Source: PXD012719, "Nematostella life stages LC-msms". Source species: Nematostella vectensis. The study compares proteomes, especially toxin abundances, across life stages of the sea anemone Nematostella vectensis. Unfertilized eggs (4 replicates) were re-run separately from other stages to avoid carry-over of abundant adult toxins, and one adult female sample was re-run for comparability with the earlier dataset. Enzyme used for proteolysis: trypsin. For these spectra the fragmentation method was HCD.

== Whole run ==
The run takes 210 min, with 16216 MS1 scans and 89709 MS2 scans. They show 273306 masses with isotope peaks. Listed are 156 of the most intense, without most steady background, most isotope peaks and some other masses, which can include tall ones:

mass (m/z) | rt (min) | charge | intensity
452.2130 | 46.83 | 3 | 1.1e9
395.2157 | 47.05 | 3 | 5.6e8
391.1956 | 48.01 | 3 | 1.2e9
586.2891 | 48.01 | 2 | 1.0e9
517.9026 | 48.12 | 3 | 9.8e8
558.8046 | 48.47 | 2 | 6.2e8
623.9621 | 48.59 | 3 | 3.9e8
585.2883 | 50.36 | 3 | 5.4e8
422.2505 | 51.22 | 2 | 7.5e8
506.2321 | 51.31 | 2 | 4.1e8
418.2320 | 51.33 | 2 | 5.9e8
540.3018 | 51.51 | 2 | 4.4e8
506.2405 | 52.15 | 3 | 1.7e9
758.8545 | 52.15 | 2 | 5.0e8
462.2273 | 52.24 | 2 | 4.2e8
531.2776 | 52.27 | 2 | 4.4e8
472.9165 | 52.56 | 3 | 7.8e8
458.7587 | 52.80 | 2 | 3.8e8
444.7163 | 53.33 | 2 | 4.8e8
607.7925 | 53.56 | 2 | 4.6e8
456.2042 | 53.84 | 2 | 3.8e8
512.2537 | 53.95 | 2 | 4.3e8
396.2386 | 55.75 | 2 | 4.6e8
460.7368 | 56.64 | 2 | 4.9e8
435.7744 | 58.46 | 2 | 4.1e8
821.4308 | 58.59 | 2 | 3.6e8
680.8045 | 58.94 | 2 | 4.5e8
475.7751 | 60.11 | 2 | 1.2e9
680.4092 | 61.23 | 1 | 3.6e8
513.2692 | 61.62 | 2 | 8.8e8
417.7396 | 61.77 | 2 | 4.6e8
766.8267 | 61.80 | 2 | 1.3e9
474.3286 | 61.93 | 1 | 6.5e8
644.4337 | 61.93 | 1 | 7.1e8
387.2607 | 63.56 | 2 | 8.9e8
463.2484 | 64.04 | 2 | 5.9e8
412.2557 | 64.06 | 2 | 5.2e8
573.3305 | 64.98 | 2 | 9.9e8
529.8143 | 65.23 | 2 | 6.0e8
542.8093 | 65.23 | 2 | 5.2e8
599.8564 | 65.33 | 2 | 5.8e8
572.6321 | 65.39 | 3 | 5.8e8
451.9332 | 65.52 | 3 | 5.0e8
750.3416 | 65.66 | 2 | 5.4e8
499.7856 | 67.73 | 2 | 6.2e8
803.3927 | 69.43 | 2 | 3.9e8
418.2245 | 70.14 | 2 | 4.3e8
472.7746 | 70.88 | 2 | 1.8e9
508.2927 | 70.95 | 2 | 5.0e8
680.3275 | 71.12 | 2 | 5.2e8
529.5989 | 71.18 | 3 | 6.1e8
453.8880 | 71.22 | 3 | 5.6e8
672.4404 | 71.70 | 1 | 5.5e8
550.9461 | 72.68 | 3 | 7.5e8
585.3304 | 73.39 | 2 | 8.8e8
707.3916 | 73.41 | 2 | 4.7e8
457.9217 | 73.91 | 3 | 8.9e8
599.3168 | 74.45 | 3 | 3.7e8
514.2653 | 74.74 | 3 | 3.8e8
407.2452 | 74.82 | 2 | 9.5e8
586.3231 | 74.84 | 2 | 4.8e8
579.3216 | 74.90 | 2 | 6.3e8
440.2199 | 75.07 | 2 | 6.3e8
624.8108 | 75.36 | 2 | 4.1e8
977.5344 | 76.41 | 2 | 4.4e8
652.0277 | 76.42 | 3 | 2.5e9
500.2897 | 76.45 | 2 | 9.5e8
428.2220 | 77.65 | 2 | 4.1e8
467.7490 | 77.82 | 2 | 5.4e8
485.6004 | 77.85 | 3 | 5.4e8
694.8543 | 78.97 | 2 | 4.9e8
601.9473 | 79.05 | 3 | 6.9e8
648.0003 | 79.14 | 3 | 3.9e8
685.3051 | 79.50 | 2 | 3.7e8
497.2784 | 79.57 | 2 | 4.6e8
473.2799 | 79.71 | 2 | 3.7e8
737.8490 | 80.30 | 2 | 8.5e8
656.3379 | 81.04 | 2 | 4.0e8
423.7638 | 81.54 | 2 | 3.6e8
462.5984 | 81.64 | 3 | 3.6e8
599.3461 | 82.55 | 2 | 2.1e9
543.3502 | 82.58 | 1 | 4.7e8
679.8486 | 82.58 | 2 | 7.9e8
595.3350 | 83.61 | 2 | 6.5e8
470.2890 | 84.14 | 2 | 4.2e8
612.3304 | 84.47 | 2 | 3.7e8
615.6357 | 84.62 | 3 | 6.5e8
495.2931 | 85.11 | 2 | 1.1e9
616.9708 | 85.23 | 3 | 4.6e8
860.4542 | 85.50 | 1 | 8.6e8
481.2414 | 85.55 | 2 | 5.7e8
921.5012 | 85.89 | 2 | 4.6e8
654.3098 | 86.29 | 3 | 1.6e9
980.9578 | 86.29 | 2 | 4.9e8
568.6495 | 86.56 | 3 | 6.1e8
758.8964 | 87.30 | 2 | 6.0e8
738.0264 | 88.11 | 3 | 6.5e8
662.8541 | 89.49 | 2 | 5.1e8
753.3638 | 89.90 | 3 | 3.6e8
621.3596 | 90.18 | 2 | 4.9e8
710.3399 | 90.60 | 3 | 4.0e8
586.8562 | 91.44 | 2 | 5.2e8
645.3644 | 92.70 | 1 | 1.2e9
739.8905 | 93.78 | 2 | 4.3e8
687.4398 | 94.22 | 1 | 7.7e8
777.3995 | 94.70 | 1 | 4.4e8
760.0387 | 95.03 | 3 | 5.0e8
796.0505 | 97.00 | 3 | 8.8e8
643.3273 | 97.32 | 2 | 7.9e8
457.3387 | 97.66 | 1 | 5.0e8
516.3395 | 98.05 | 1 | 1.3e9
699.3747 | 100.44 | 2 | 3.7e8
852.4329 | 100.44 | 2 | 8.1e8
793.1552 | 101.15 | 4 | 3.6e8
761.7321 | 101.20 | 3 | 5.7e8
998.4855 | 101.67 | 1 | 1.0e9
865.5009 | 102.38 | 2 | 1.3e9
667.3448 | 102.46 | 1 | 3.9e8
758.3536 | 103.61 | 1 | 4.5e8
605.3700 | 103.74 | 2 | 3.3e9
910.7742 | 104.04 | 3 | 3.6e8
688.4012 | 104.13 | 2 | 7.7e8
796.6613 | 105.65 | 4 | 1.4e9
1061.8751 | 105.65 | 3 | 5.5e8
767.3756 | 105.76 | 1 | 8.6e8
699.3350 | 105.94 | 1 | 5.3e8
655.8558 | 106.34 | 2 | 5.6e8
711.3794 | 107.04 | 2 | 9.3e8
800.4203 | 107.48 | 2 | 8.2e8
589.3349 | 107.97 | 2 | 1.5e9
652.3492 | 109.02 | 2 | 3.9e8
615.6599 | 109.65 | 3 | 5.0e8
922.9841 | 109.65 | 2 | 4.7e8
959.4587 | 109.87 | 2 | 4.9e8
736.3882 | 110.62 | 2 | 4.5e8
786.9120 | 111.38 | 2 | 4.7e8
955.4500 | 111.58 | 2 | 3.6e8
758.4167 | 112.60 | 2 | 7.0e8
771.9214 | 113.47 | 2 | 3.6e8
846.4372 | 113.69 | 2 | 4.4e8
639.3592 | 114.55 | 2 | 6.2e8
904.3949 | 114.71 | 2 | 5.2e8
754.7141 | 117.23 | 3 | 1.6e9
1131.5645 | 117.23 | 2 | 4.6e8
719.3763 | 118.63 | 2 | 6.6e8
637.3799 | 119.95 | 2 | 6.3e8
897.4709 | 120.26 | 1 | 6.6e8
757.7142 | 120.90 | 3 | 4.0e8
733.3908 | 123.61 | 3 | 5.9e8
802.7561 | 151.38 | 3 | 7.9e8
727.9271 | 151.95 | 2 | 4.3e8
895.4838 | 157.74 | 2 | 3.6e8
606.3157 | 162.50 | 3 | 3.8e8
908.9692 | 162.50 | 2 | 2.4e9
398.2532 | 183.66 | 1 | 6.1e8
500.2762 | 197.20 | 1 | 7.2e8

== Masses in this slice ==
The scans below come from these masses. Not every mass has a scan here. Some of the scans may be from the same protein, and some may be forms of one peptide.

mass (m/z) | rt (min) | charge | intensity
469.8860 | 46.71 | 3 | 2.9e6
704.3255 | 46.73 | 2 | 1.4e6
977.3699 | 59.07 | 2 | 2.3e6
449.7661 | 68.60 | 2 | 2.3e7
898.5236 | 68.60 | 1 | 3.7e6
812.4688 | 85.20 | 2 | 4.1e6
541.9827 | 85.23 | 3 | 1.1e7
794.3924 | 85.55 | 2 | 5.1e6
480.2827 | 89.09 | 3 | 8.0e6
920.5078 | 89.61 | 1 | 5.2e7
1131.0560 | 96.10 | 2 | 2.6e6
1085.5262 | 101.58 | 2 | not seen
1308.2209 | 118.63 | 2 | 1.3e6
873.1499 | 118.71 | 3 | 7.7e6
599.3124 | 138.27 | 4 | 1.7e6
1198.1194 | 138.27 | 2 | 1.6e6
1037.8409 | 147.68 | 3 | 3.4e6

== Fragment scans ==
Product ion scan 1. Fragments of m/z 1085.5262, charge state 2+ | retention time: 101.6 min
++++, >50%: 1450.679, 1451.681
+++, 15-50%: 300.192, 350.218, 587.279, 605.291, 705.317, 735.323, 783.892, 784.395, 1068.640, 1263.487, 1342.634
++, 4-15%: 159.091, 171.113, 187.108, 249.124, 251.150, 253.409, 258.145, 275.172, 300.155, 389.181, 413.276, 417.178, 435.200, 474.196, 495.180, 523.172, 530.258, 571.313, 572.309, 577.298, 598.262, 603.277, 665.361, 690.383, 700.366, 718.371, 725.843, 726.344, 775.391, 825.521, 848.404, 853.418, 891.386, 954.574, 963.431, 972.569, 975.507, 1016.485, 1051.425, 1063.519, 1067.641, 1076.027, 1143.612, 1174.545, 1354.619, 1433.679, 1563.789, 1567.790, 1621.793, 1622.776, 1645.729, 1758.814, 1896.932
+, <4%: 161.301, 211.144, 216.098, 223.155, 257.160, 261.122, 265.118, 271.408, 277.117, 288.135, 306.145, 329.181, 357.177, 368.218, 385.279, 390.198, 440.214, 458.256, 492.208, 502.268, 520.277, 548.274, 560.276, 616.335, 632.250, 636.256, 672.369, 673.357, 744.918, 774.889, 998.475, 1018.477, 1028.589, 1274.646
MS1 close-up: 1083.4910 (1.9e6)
Plausible peptides: {"GIEFTGIPYQVDIHYC(cam)QK as its M+2 isotope": 0.85, "GIEFTGIPYQ(deam)VDIHYC(cam)QK as its M+1 isotope": 0.15}
The 1 Da shift has two readings: isotope or deamidation.
Source protein: Methyltransferase type 11 domain-containing protein (NEMVEDRAFT_v1g238915, A7RKE5)
Annotation, assuming the first: b(2) 171.113, y(2)-H2O 257.160, y(2)-NH3 258.145, y(2) 275.172, FTG-H2O internal 288.135, b(3) 300.155, FTG internal 306.145, PYQ internal 389.181, y(3) 435.200, IPYQ internal 502.268, a(5) 520.277, b(5)-H2O 530.258, b(5) 548.274, a(6) 577.298, b(6)-H2O 587.279, y(4) 598.262, PYQVD internal 603.277, b(6) 605.291, a(7) 690.383, b(7)-H2O 700.366, b(7) 718.371, y(11)^2 725.843, y(11)^2 M+1 726.344, y(5) 735.323, y(6) 848.404, y(7) 963.431, parent-NH3^2 1076.027, y(11) 1450.679, y(11) M+1 1451.681

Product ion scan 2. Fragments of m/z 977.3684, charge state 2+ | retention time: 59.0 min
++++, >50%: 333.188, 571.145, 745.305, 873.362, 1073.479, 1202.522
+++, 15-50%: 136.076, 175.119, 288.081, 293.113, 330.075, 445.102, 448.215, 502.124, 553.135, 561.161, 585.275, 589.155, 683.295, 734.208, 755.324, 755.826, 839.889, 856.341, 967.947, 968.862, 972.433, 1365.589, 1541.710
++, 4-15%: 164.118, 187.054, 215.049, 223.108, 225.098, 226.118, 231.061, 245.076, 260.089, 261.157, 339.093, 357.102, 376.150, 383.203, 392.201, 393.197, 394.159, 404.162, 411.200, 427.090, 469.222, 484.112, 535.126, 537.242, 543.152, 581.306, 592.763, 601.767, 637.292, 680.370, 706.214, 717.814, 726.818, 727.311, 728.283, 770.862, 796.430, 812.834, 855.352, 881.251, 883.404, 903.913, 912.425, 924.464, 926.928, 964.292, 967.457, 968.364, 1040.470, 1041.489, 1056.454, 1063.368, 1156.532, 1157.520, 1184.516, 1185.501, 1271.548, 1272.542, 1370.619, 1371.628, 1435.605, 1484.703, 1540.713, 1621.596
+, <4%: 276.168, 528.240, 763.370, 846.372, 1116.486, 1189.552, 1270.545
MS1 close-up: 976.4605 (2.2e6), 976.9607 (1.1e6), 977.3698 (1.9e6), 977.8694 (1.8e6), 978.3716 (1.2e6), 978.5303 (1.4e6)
Plausible peptides: {"C(pyrocam)ADDGSYETVQC(cam)HDGTR": 0.75, "another sequence or form": 0.25}
Source protein: Thyroglobulin type-1 domain-containing protein (NEMVEDRAFT_v1g107430, A7S7C1), if the peptide is right
Annotation: imm(Y) 136.076, y(1) 175.119, a(2) 187.054, b(2) 215.049, DD internal 231.061, DGS internal 260.089, y(2) 276.168, DDG internal 288.081, YE internal 293.113, b(3) 330.075, y(3) 333.188, YET-H2O internal 376.150, YET internal 394.159, b(4)-H2O 427.090, b(4) 445.102, y(4) 448.215, b(5)-H2O 484.112, b(5) 502.124, y(9)-H2O^2 528.240, y(9)^2 537.242, a(6) 561.161, b(6)-H2O 571.145, y(5) 585.275, b(6) 589.155, y(10)-H2O^2 592.763, y(10)^2 601.767, y(11)^2 683.295, y(12)-H2O^2 717.814, y(12)^2 726.818, y(6)-NH3 728.283, b(7)-H2O 734.208, y(6) 745.305, y(13)^2 755.324, y(13)^2 M+1 755.826, y(14)^2 812.834, y(7)-H2O 855.352, y(7)-NH3 856.341, y(7) 873.362, b(9)-H2O 964.292, parent-H2O^2 968.364, parent-NH3^2 968.862, y(8) 972.433, y(9)-NH3 1056.454, b(10)-H2O 1063.368, y(9) 1073.479, y(10)-H2O 1184.516, y(10)-NH3 1185.501, y(10) 1202.522, y(11) 1365.589

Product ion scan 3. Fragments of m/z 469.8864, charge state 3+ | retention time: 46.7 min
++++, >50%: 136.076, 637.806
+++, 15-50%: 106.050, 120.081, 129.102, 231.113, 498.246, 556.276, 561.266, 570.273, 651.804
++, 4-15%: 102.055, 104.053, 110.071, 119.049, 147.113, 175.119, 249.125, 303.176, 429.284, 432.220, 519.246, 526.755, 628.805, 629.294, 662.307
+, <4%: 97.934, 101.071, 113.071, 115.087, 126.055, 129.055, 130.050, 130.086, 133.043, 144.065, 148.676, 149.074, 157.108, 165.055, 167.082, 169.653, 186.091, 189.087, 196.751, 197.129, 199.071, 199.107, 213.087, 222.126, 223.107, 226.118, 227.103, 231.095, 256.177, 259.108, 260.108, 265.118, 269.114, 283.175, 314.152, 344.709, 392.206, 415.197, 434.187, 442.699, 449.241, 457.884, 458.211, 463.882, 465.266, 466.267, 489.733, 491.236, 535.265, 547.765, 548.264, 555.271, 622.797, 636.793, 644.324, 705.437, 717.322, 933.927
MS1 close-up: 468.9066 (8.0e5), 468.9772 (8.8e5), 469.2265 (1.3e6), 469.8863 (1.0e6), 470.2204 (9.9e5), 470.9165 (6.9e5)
Plausible peptides: {"RVPNC(cam)RPDGSYS": 0.99}
Source protein: Thyroglobulin type-1 domain-containing protein (NEMVEDRAFT_v1g107430, A7S7C1)
Annotation: y(1) 106.050, b(2)-NH3^2 120.081, imm(C(cam)) 133.043, imm(Y) 136.076, VP internal 197.129, PD internal 213.087, b(2) 256.177, y(2) 269.114, b(5)^2 314.152, b(6)^2 392.206, b(7)-NH3^2 432.220, parent-H2O^3 463.882, b(8)-NH3^2 489.733, b(8)^2 498.246, b(9)^2 526.755, b(10)-H2O^2 561.266, b(10)^2 570.273, b(11)^2 651.804

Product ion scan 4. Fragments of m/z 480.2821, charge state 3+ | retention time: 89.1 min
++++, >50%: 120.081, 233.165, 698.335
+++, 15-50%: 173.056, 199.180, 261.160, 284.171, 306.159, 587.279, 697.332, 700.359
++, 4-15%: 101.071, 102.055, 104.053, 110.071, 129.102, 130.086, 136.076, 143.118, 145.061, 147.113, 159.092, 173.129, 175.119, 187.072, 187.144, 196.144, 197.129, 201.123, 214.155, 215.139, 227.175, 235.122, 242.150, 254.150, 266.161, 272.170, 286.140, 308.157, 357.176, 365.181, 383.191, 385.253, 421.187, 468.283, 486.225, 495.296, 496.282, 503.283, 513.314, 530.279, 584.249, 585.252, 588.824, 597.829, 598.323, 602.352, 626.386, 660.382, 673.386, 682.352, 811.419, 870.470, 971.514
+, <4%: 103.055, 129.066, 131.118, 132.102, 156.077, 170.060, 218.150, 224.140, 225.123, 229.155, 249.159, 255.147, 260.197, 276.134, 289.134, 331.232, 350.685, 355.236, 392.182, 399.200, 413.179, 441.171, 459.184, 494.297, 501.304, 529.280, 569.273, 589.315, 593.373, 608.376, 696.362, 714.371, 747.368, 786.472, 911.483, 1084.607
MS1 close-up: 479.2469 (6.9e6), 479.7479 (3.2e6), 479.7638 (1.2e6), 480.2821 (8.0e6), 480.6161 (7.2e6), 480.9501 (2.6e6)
Plausible peptides: {"LLQLTGILTSDHK": 0.99}
Source protein: Methyltransferase type 11 domain-containing protein (NEMVEDRAFT_v1g238915, A7RKE5)
Annotation: imm(Q) 101.071, imm(H) 110.071, y(1)-H2O 129.102, y(1)-NH3 130.086, y(1) 147.113, a(2) 199.180, b(2) 227.175, y(2)-H2O 266.161, y(2) 284.171, y(6)^2 350.685, b(3) 355.236, y(3) 399.200, TSDH internal 441.171, y(4) 486.225, y(5)-H2O 569.273, y(5) 587.279, y(11)-H2O^2 597.829, y(11)-NH3^2 598.323, b(6)-H2O 608.376, b(6) 626.386, y(6)-H2O 682.352, y(6) 700.359, y(8) 870.470, y(9) 971.514, y(10) 1084.607

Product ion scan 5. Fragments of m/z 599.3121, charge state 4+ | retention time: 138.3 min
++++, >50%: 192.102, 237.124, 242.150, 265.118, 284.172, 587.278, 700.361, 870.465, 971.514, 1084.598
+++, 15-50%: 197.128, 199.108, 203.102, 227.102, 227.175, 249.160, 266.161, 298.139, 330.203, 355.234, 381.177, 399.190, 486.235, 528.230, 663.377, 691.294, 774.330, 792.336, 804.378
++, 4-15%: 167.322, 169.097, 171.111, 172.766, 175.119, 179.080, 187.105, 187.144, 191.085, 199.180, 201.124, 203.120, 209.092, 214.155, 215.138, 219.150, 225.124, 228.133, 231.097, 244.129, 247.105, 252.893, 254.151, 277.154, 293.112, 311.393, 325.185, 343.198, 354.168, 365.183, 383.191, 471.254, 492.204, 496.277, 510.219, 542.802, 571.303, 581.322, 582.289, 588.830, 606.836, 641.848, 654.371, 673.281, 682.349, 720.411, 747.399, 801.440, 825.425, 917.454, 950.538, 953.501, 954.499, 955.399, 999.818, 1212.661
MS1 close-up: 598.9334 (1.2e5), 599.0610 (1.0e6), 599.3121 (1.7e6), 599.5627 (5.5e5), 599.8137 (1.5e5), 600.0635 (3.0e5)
Plausible peptides: {"YTPEATEYLLQLTGILTSDHK as its M+1 isotope": 0.99}
Source protein: Methyltransferase type 11 domain-containing protein (NEMVEDRAFT_v1g238915, A7RKE5)
Annotation: GI internal 171.111, LT-CO internal 187.144, LT-H2O internal 197.128, TP internal 199.108, LL-CO internal 199.180, TE-CO internal 203.102, PE-H2O internal 209.092, LQ-CO internal 214.155, LT internal 215.138, PE internal 227.102, LL internal 227.175, TE internal 231.097, a(2) 237.124, LQ internal 242.150, b(2)-H2O 247.105, YL-CO internal 249.160, b(2) 265.118, y(2)-H2O 266.161, YL internal 277.154, y(2) 284.172, EY internal 293.112, PEA internal 298.139, QLT-H2O internal 325.185, QLT internal 343.198, LLQ internal 355.234, TPEA internal 399.190, y(4) 486.235, PEATE internal 528.230, y(10)^2 542.802, y(5) 587.278, y(11)^2 606.836, y(12)-H2O^2 654.371, y(12)^2 663.377, y(6)-H2O 682.349, PEATEY internal 691.294, y(6) 700.361, b(7)-H2O 774.330, b(7) 792.336, y(14)^2 801.440, y(8) 870.465, y(9)-H2O 953.501, y(9)-NH3 954.499, b(8) 955.399, y(9) 971.514, y(10) 1084.598, y(11) 1212.661

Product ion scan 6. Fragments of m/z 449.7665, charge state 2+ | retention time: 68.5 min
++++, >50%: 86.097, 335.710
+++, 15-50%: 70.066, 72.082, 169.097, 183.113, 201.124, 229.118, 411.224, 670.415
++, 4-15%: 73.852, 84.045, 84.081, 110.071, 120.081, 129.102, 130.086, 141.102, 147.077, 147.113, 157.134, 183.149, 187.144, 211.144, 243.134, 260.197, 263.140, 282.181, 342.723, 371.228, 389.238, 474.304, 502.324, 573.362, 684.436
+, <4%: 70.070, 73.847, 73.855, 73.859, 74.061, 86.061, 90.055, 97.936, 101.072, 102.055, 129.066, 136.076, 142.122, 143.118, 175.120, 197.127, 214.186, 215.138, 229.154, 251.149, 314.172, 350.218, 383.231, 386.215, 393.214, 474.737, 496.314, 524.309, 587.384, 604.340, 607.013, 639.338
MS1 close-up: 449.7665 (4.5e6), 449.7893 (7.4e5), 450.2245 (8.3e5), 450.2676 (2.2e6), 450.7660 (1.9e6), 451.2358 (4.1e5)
Plausible peptides: {"LDPAIELK": 0.99}
Source protein: MSP domain-containing protein (NEMVEDRAFT_v1g111113, A7SAN7)
Annotation: imm(P) 70.066, imm(E-H2O) 84.045, imm(K-NH3) 84.081, imm(L/I) 86.097, imm(E) 102.055, y(1)-H2O 129.102, y(1)-NH3 130.086, PA-CO internal 141.102, y(1) 147.113, PA internal 169.097, a(2) 201.124, IE-CO internal 215.138, b(2) 229.118, IE internal 243.134, y(2) 260.197, PAI internal 282.181, AIE internal 314.172, y(6)^2 335.710, y(3)-H2O 371.228, y(3) 389.238, PAIE internal 411.224, y(4) 502.324, PAIEL internal 524.309, y(5) 573.362, b(6) 639.338, y(6) 670.415

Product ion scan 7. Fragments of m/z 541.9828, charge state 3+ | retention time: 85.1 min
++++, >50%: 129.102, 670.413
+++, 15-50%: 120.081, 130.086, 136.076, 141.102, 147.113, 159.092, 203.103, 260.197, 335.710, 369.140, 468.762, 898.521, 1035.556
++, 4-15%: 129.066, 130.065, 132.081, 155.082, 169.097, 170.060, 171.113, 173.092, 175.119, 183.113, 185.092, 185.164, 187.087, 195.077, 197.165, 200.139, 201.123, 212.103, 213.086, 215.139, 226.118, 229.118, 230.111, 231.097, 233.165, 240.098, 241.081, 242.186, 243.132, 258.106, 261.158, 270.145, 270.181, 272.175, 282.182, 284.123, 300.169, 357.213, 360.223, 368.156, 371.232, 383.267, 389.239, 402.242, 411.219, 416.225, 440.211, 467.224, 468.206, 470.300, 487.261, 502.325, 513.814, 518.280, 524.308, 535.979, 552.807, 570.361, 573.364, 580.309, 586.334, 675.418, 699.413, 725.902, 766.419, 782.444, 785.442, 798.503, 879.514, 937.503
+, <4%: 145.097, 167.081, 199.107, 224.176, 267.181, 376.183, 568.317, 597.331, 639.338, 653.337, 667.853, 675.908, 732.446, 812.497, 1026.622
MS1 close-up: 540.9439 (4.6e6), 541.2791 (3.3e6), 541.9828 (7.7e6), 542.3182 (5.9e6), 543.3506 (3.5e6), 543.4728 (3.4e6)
Against scan 6, this peptide measures about 725.41 Da heavier. Shared peaks include scan 6's y(1), y(2), y(3), y(4), y(5), y(6) and y(6)^2.
Plausible peptides: {"QEQVLKLDPAIELK": 0.99}
Source protein: MSP domain-containing protein (NEMVEDRAFT_v1g111113, A7SAN7)
Annotation: y(1)-H2O 129.102, y(1)-NH3 130.086, y(1) 147.113, a(2) 230.111, b(2)-H2O 240.098, b(2)-NH3 241.081, y(2)-H2O 242.186, b(2) 258.106, y(2) 260.197, PAI internal 282.182, DPA internal 284.123, y(6)^2 335.710, KLD internal 357.213, b(3)-H2O 368.156, b(3)-NH3 369.140, y(3)-H2O 371.232, y(3) 389.239, b(4)-H2O 467.224, b(4)-NH3 468.206, b(8)-H2O^2 468.762, LKLD internal 470.300, y(4) 502.325, y(9)^2 513.814, PAIEL internal 524.308, parent-H2O^3 535.979, b(10)-H2O^2 552.807, y(10)^2 570.361, y(5) 573.364, b(5)-H2O 580.309, y(6) 670.413, y(7) 785.442, y(8) 898.521, b(8)-NH3 937.503, y(9) 1026.622

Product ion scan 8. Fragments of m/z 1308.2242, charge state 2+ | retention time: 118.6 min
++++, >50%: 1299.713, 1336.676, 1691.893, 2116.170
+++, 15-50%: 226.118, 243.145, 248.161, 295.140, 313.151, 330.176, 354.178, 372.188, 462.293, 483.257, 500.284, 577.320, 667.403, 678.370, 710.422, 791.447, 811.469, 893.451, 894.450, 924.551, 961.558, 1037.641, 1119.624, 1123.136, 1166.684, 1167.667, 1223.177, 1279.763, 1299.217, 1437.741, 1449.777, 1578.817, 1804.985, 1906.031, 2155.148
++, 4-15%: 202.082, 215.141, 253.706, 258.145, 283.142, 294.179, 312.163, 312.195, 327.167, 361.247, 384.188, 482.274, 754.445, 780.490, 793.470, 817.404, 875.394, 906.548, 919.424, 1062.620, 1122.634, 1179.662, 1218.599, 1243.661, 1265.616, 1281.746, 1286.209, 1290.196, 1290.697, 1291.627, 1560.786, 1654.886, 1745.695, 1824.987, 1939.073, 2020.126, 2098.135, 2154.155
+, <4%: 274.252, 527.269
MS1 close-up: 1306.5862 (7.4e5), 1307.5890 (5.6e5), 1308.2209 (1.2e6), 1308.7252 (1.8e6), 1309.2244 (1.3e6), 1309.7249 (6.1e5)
Plausible peptides: {"VASNKPLTILEIGC(cam)GTGLLTDTLTK": 0.99}
Source protein: Methyltransferase type 11 domain-containing protein (NEMVEDRAFT_v1g238915, A7RKE5)
Annotation: SN internal 202.082, LT internal 215.141, NK internal 243.145, y(2) 248.161, b(3) 258.145, PLT internal 312.195, SNK internal 330.176, b(4)-H2O 354.178, y(3) 361.247, b(4) 372.188, y(4) 462.293, b(5)-H2O 482.274, b(5)-NH3 483.257, b(5) 500.284, y(5) 577.320, PLTILE internal 667.403, y(6) 678.370, b(7) 710.422, y(7) 791.447, b(8)-H2O 793.470, b(8) 811.469, b(9)-H2O 906.548, b(9) 924.551, y(9) 961.558, b(10) 1037.641, y(10) 1062.620, y(11) 1119.624, y(21)^2 1122.634, y(21)^2 M+1 1123.136, b(11) 1166.684, y(22)^2 1179.662, y(23)^2 1223.177, b(12) 1279.763, parent-H2O^2 1299.217, parent-NH3^2 1299.713, y(13) 1336.676, y(14) 1449.777, y(15)-H2O 1560.786, y(15) 1578.817, b(16) 1654.886, y(16) 1691.893, y(17) 1804.985, b(18) 1824.987, y(18) 1906.031, y(20)-H2O 2098.135, y(20) 2116.170, b(21) 2154.155, b(21) M+1 2155.148

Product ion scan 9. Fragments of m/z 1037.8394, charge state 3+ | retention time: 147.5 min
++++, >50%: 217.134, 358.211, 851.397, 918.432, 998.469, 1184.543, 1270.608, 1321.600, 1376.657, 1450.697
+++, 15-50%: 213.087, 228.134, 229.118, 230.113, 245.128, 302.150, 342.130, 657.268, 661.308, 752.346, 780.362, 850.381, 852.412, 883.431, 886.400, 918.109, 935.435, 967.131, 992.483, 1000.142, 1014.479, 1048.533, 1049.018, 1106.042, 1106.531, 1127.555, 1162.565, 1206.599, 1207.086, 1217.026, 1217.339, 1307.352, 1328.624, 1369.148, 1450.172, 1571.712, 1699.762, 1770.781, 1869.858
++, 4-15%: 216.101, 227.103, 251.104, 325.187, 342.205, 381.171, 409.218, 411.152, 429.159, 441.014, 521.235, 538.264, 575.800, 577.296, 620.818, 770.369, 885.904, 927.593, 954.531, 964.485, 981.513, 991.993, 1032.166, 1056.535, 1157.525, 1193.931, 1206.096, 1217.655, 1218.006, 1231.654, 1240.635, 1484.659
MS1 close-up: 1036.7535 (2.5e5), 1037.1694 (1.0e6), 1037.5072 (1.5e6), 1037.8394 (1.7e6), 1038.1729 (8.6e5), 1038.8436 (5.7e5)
Plausible peptides: {"LPFPDESIDLIVAGASYHWFANQEAYR as its M+2 isotope": 0.99}
Source protein: Methyltransferase type 11 domain-containing protein (NEMVEDRAFT_v1g238915, A7RKE5)
Annotation: PD internal 213.087, PF-CO internal 217.134, VAG internal 228.134, ID internal 229.118, PF internal 245.128, SY internal 251.104, PDE internal 342.130, b(3) 358.211, y(3) 409.218, PDES internal 429.159, y(4)-NH3 521.235, y(4) 538.264, PDESID internal 657.268, y(10)^2 661.308, y(6) 780.362, y(14)^2 850.381, y(7) 851.397, y(15)^2 885.904, y(15)^2 M+1 886.400, y(24)^3 918.109, y(16)^2 935.435, y(25)^3 967.131, y(17)^2 991.993, y(8) 998.469, b(9) 1014.479, y(18)^2 1048.533, b(19)^2 1056.535, y(19)^2 1106.042, b(10) 1127.555, y(20)^2 1162.565, y(9) 1184.543, y(21)^2 1206.096, y(21)^2 M+1 1206.599, b(11) 1240.635, y(22)^2 1270.608, y(10) 1321.600, y(24)^2 1376.657, y(25)^2 1450.172, y(11) 1484.659, y(12) 1571.712, y(14) 1699.762, y(15) 1770.781, y(16) 1869.858

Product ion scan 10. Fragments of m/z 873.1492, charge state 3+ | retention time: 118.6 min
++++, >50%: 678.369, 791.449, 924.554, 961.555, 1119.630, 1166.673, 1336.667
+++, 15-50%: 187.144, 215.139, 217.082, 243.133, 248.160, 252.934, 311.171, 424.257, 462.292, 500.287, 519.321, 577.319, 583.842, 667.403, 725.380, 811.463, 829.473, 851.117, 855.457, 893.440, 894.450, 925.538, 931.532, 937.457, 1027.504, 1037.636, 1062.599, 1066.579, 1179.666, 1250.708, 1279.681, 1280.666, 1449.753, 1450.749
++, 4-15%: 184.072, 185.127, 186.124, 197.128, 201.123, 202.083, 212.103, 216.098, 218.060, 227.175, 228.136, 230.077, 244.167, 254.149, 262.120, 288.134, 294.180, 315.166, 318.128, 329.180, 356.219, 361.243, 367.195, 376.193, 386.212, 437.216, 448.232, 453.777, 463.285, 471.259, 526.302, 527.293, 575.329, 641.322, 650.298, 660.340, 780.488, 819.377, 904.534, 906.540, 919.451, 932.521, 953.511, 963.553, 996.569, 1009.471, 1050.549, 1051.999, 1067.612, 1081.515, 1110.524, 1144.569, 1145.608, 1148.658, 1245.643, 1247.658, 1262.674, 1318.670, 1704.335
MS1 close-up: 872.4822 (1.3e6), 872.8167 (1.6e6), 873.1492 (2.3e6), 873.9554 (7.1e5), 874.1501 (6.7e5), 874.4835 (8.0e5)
Plausible peptides: {"VASNKPLTILEIGC(cam)GTGLLTDTLTK as its M+2 isotope": 0.99}
Source protein: Methyltransferase type 11 domain-containing protein (NEMVEDRAFT_v1g238915, A7RKE5)
Annotation: SN-H2O internal 184.072, LT-CO internal 187.144, LT-H2O internal 197.128, SN internal 202.083, LT internal 215.139, GTG internal 216.098, TD internal 217.082, GC(cam) internal 218.060, IL internal 227.175, LE internal 243.133, y(2) 248.160, TDT internal 318.128, GTGL internal 329.180, ILE internal 356.219, y(3) 361.243, b(9)-H2O^2 453.777, y(4) 462.292, b(5) 500.287, b(10)^2 519.321, b(11)-NH3^2 575.329, y(5) 577.319, b(11)^2 583.842, y(13)-NH3^2 660.340, PLTILE internal 667.403, y(6) 678.369, y(14)^2 725.380, y(7) 791.449, b(8) 811.463, y(8) 904.534, b(9)-H2O 906.540, b(9) 924.554, y(18)^2 953.511, y(9) 961.555, b(10) 1037.636, y(10) 1062.599, y(11) 1119.630, b(11)-H2O 1148.658, b(11) 1166.673, y(22)^2 1179.666, y(13)-H2O 1318.670, y(13) 1336.667, y(14) 1449.753, y(14) M+1 1450.749

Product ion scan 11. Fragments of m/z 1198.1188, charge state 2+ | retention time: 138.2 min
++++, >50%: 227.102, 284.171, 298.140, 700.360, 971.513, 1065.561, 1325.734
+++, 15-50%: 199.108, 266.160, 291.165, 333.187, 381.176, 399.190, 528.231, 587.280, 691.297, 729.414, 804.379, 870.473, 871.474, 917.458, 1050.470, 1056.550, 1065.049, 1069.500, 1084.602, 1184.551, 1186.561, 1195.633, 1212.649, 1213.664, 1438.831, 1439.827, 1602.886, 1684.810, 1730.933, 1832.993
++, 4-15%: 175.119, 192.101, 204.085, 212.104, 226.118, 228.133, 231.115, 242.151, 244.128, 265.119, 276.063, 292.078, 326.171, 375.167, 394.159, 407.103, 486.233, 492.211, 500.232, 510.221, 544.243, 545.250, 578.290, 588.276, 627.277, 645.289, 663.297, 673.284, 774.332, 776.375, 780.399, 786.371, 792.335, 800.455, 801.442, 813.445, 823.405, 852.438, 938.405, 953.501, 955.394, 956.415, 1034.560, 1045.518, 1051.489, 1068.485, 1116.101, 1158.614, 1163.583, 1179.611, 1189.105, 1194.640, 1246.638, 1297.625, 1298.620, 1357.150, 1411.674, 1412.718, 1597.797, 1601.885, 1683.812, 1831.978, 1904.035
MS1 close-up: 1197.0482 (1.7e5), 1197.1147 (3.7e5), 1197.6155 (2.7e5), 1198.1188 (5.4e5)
Plausible peptides: {"YTPEATEYLLQLTGILTSDHK as its M+2 isotope": 0.99}
Source protein: Methyltransferase type 11 domain-containing protein (NEMVEDRAFT_v1g238915, A7RKE5)
Annotation: b(2) 265.119, y(2)-H2O 266.160, y(2) 284.171, PEA internal 298.140, TEY internal 394.159, TPEA internal 399.190, y(4) 486.233, PEATE internal 528.231, b(5)-H2O 544.243, b(5)-H2O M+1 545.250, y(5) 587.280, b(6)-H2O 645.289, b(6) 663.297, y(6) 700.360, b(7)-H2O 774.332, b(7) 792.335, y(14)^2 801.442, y(7) 813.445, y(8) 870.473, y(8) M+1 871.474, y(9)-H2O 953.501, b(8) 955.394, y(9) 971.513, b(9)-H2O 1050.470, y(19)-NH3^2 1056.550, y(19)^2 1065.049, b(9) 1068.485, y(10) 1084.602, b(10)-H2O 1163.583, y(11)-H2O 1194.640, y(11)-NH3 1195.633, y(11) 1212.649, y(12) 1325.734, y(13) 1438.831, y(13) M+1 1439.827, y(14) 1601.885, y(14) M+1 1602.886, y(15) 1730.933, y(16) 1831.978, y(16) M+1 1832.993

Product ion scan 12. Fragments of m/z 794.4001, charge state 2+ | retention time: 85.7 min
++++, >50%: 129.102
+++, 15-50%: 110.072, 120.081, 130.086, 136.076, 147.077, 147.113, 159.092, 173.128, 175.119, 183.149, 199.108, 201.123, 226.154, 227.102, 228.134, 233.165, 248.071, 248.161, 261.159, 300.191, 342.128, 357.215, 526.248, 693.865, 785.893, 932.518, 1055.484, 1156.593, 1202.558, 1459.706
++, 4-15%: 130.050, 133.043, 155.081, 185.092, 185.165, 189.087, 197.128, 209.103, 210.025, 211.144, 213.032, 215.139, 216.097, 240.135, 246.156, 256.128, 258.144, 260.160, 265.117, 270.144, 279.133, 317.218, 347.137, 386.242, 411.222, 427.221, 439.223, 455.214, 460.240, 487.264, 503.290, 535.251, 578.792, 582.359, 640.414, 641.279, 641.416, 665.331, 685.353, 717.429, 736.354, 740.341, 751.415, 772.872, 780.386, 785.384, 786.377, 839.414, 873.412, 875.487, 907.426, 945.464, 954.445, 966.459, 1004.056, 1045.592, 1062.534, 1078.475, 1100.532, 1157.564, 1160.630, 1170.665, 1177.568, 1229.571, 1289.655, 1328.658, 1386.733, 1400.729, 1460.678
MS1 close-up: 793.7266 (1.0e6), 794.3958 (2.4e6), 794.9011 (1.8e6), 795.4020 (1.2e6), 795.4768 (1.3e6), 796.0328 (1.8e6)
Plausible peptides: {"KSGLFTDVVDDYTK": 0.99}
Source protein: Methyltransferase type 11 domain-containing protein (NEMVEDRAFT_v1g238915, A7RKE5)
Annotation: imm(F) 120.081, y(1)-H2O 129.102, y(1)-NH3 130.086, imm(Y) 136.076, y(1) 147.113, b(2)-NH3 199.108, SGL-H2O internal 240.135, y(2) 248.161, b(3)-NH3 256.128, SGL internal 258.144, b(4) 386.242, y(3) 411.222, y(4) 526.248, y(5) 641.279, y(6) 740.341, parent-H2O^2 785.384, parent-NH3^2 785.893, y(7) 839.414, y(8) 954.445, y(9) 1055.484, b(10) 1062.534, b(11) 1177.568, y(10) 1202.558, y(13) 1459.706

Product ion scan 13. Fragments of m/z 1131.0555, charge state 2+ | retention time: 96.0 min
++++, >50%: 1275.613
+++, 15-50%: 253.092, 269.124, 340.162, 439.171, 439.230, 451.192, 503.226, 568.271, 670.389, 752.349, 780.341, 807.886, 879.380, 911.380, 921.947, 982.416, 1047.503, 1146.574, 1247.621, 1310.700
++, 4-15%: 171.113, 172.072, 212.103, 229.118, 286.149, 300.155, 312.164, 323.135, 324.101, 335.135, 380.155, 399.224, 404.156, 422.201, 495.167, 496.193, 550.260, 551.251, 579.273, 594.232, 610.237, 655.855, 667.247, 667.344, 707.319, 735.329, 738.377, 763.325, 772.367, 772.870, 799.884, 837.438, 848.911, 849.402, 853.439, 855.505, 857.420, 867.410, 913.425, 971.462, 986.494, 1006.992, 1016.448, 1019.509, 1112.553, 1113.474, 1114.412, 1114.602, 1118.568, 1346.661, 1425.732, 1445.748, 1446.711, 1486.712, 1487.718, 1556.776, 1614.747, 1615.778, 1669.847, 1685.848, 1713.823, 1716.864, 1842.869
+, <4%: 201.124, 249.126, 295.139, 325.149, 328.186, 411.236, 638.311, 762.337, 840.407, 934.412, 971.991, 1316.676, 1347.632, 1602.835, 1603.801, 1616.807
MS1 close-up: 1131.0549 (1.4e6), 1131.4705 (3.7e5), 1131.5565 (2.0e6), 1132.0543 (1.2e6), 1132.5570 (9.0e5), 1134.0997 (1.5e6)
Plausible peptides: {"YC(cam)VRPNSGIVEPNGAVEVAVM": 0.99}
Source protein: MSP domain-containing protein (NEMVEDRAFT_v1g111113, A7SAN7)
Annotation: y(2) 249.126, PNG internal 269.124, AVE internal 300.155, b(2) 324.101, VEV internal 328.186, PNGA internal 340.162, GIVE internal 399.224, PNGAV internal 439.230, PNGAVE internal 568.271, b(4) 579.273, b(11)^2 638.311, b(14)^2 772.367, b(14)^2 M+1 772.870, b(15)^2 807.886, b(16)-NH3^2 848.911, b(16)^2 857.420, b(17)-NH3^2 913.425, b(17)^2 921.947, b(8) 934.412, b(18)^2 971.462, y(10) 986.494, b(19)^2 1006.992, a(9) 1019.509, b(9) 1047.503, a(10) 1118.568, b(10) 1146.574, a(11) 1247.621, b(11) 1275.613, b(13) 1486.712, b(13) M+1 1487.718, b(15) 1614.747, a(16) 1685.848, b(16) 1713.823, b(17) 1842.869

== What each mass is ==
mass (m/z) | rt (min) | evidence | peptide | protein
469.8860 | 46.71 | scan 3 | RVPNC(cam)RPDGSYS | Thyroglobulin type-1 domain-containing protein (A7S7C1)
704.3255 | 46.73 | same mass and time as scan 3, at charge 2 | RVPNC(cam)RPDGSYS | Thyroglobulin type-1 domain-containing protein (A7S7C1)
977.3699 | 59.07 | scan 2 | C(pyrocam)ADDGSYETVQC(cam)HDGTR (uncertain) | Thyroglobulin type-1 domain-containing protein (A7S7C1), if the peptide is right
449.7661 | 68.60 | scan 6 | LDPAIELK | MSP domain-containing protein (A7SAN7)
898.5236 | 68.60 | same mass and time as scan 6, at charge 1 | LDPAIELK | MSP domain-containing protein (A7SAN7)
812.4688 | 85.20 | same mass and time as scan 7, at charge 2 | QEQVLKLDPAIELK | MSP domain-containing protein (A7SAN7)
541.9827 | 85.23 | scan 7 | QEQVLKLDPAIELK | MSP domain-containing protein (A7SAN7)
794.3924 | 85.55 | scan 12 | KSGLFTDVVDDYTK | Methyltransferase type 11 domain-containing protein (A7RKE5)
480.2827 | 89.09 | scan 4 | LLQLTGILTSDHK | Methyltransferase type 11 domain-containing protein (A7RKE5)
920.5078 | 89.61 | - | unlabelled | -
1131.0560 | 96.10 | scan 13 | YC(cam)VRPNSGIVEPNGAVEVAVM | MSP domain-containing protein (A7SAN7)
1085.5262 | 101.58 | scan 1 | GIEFTGIPYQVDIHYC(cam)QK as its M+2 isotope | Methyltransferase type 11 domain-containing protein (A7RKE5)
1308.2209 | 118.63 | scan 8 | VASNKPLTILEIGC(cam)GTGLLTDTLTK | Methyltransferase type 11 domain-containing protein (A7RKE5)
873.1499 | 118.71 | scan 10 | VASNKPLTILEIGC(cam)GTGLLTDTLTK as its M+2 isotope | Methyltransferase type 11 domain-containing protein (A7RKE5)
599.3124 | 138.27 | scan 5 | YTPEATEYLLQLTGILTSDHK as its M+1 isotope | Methyltransferase type 11 domain-containing protein (A7RKE5)
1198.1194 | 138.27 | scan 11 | YTPEATEYLLQLTGILTSDHK as its M+2 isotope | Methyltransferase type 11 domain-containing protein (A7RKE5)
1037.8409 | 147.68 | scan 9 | LPFPDESIDLIVAGASYHWFANQEAYR as its M+2 isotope | Methyltransferase type 11 domain-containing protein (A7RKE5)

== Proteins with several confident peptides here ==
- Scans 1, 4, 5, 8, 9, 10, 11 and 12: 6 peptides of Methyltransferase type 11 domain-containing protein (NEMVEDRAFT_v1g238915, A7RKE5). These scans cover residues 36-81, 130-156, 214-227 and 275-292 of its 293 residues.
- Scans 6, 7 and 13: 3 peptides of MSP domain-containing protein (NEMVEDRAFT_v1g111113, A7SAN7). These scans cover residues 4-17 and 52-72 of its 129 residues.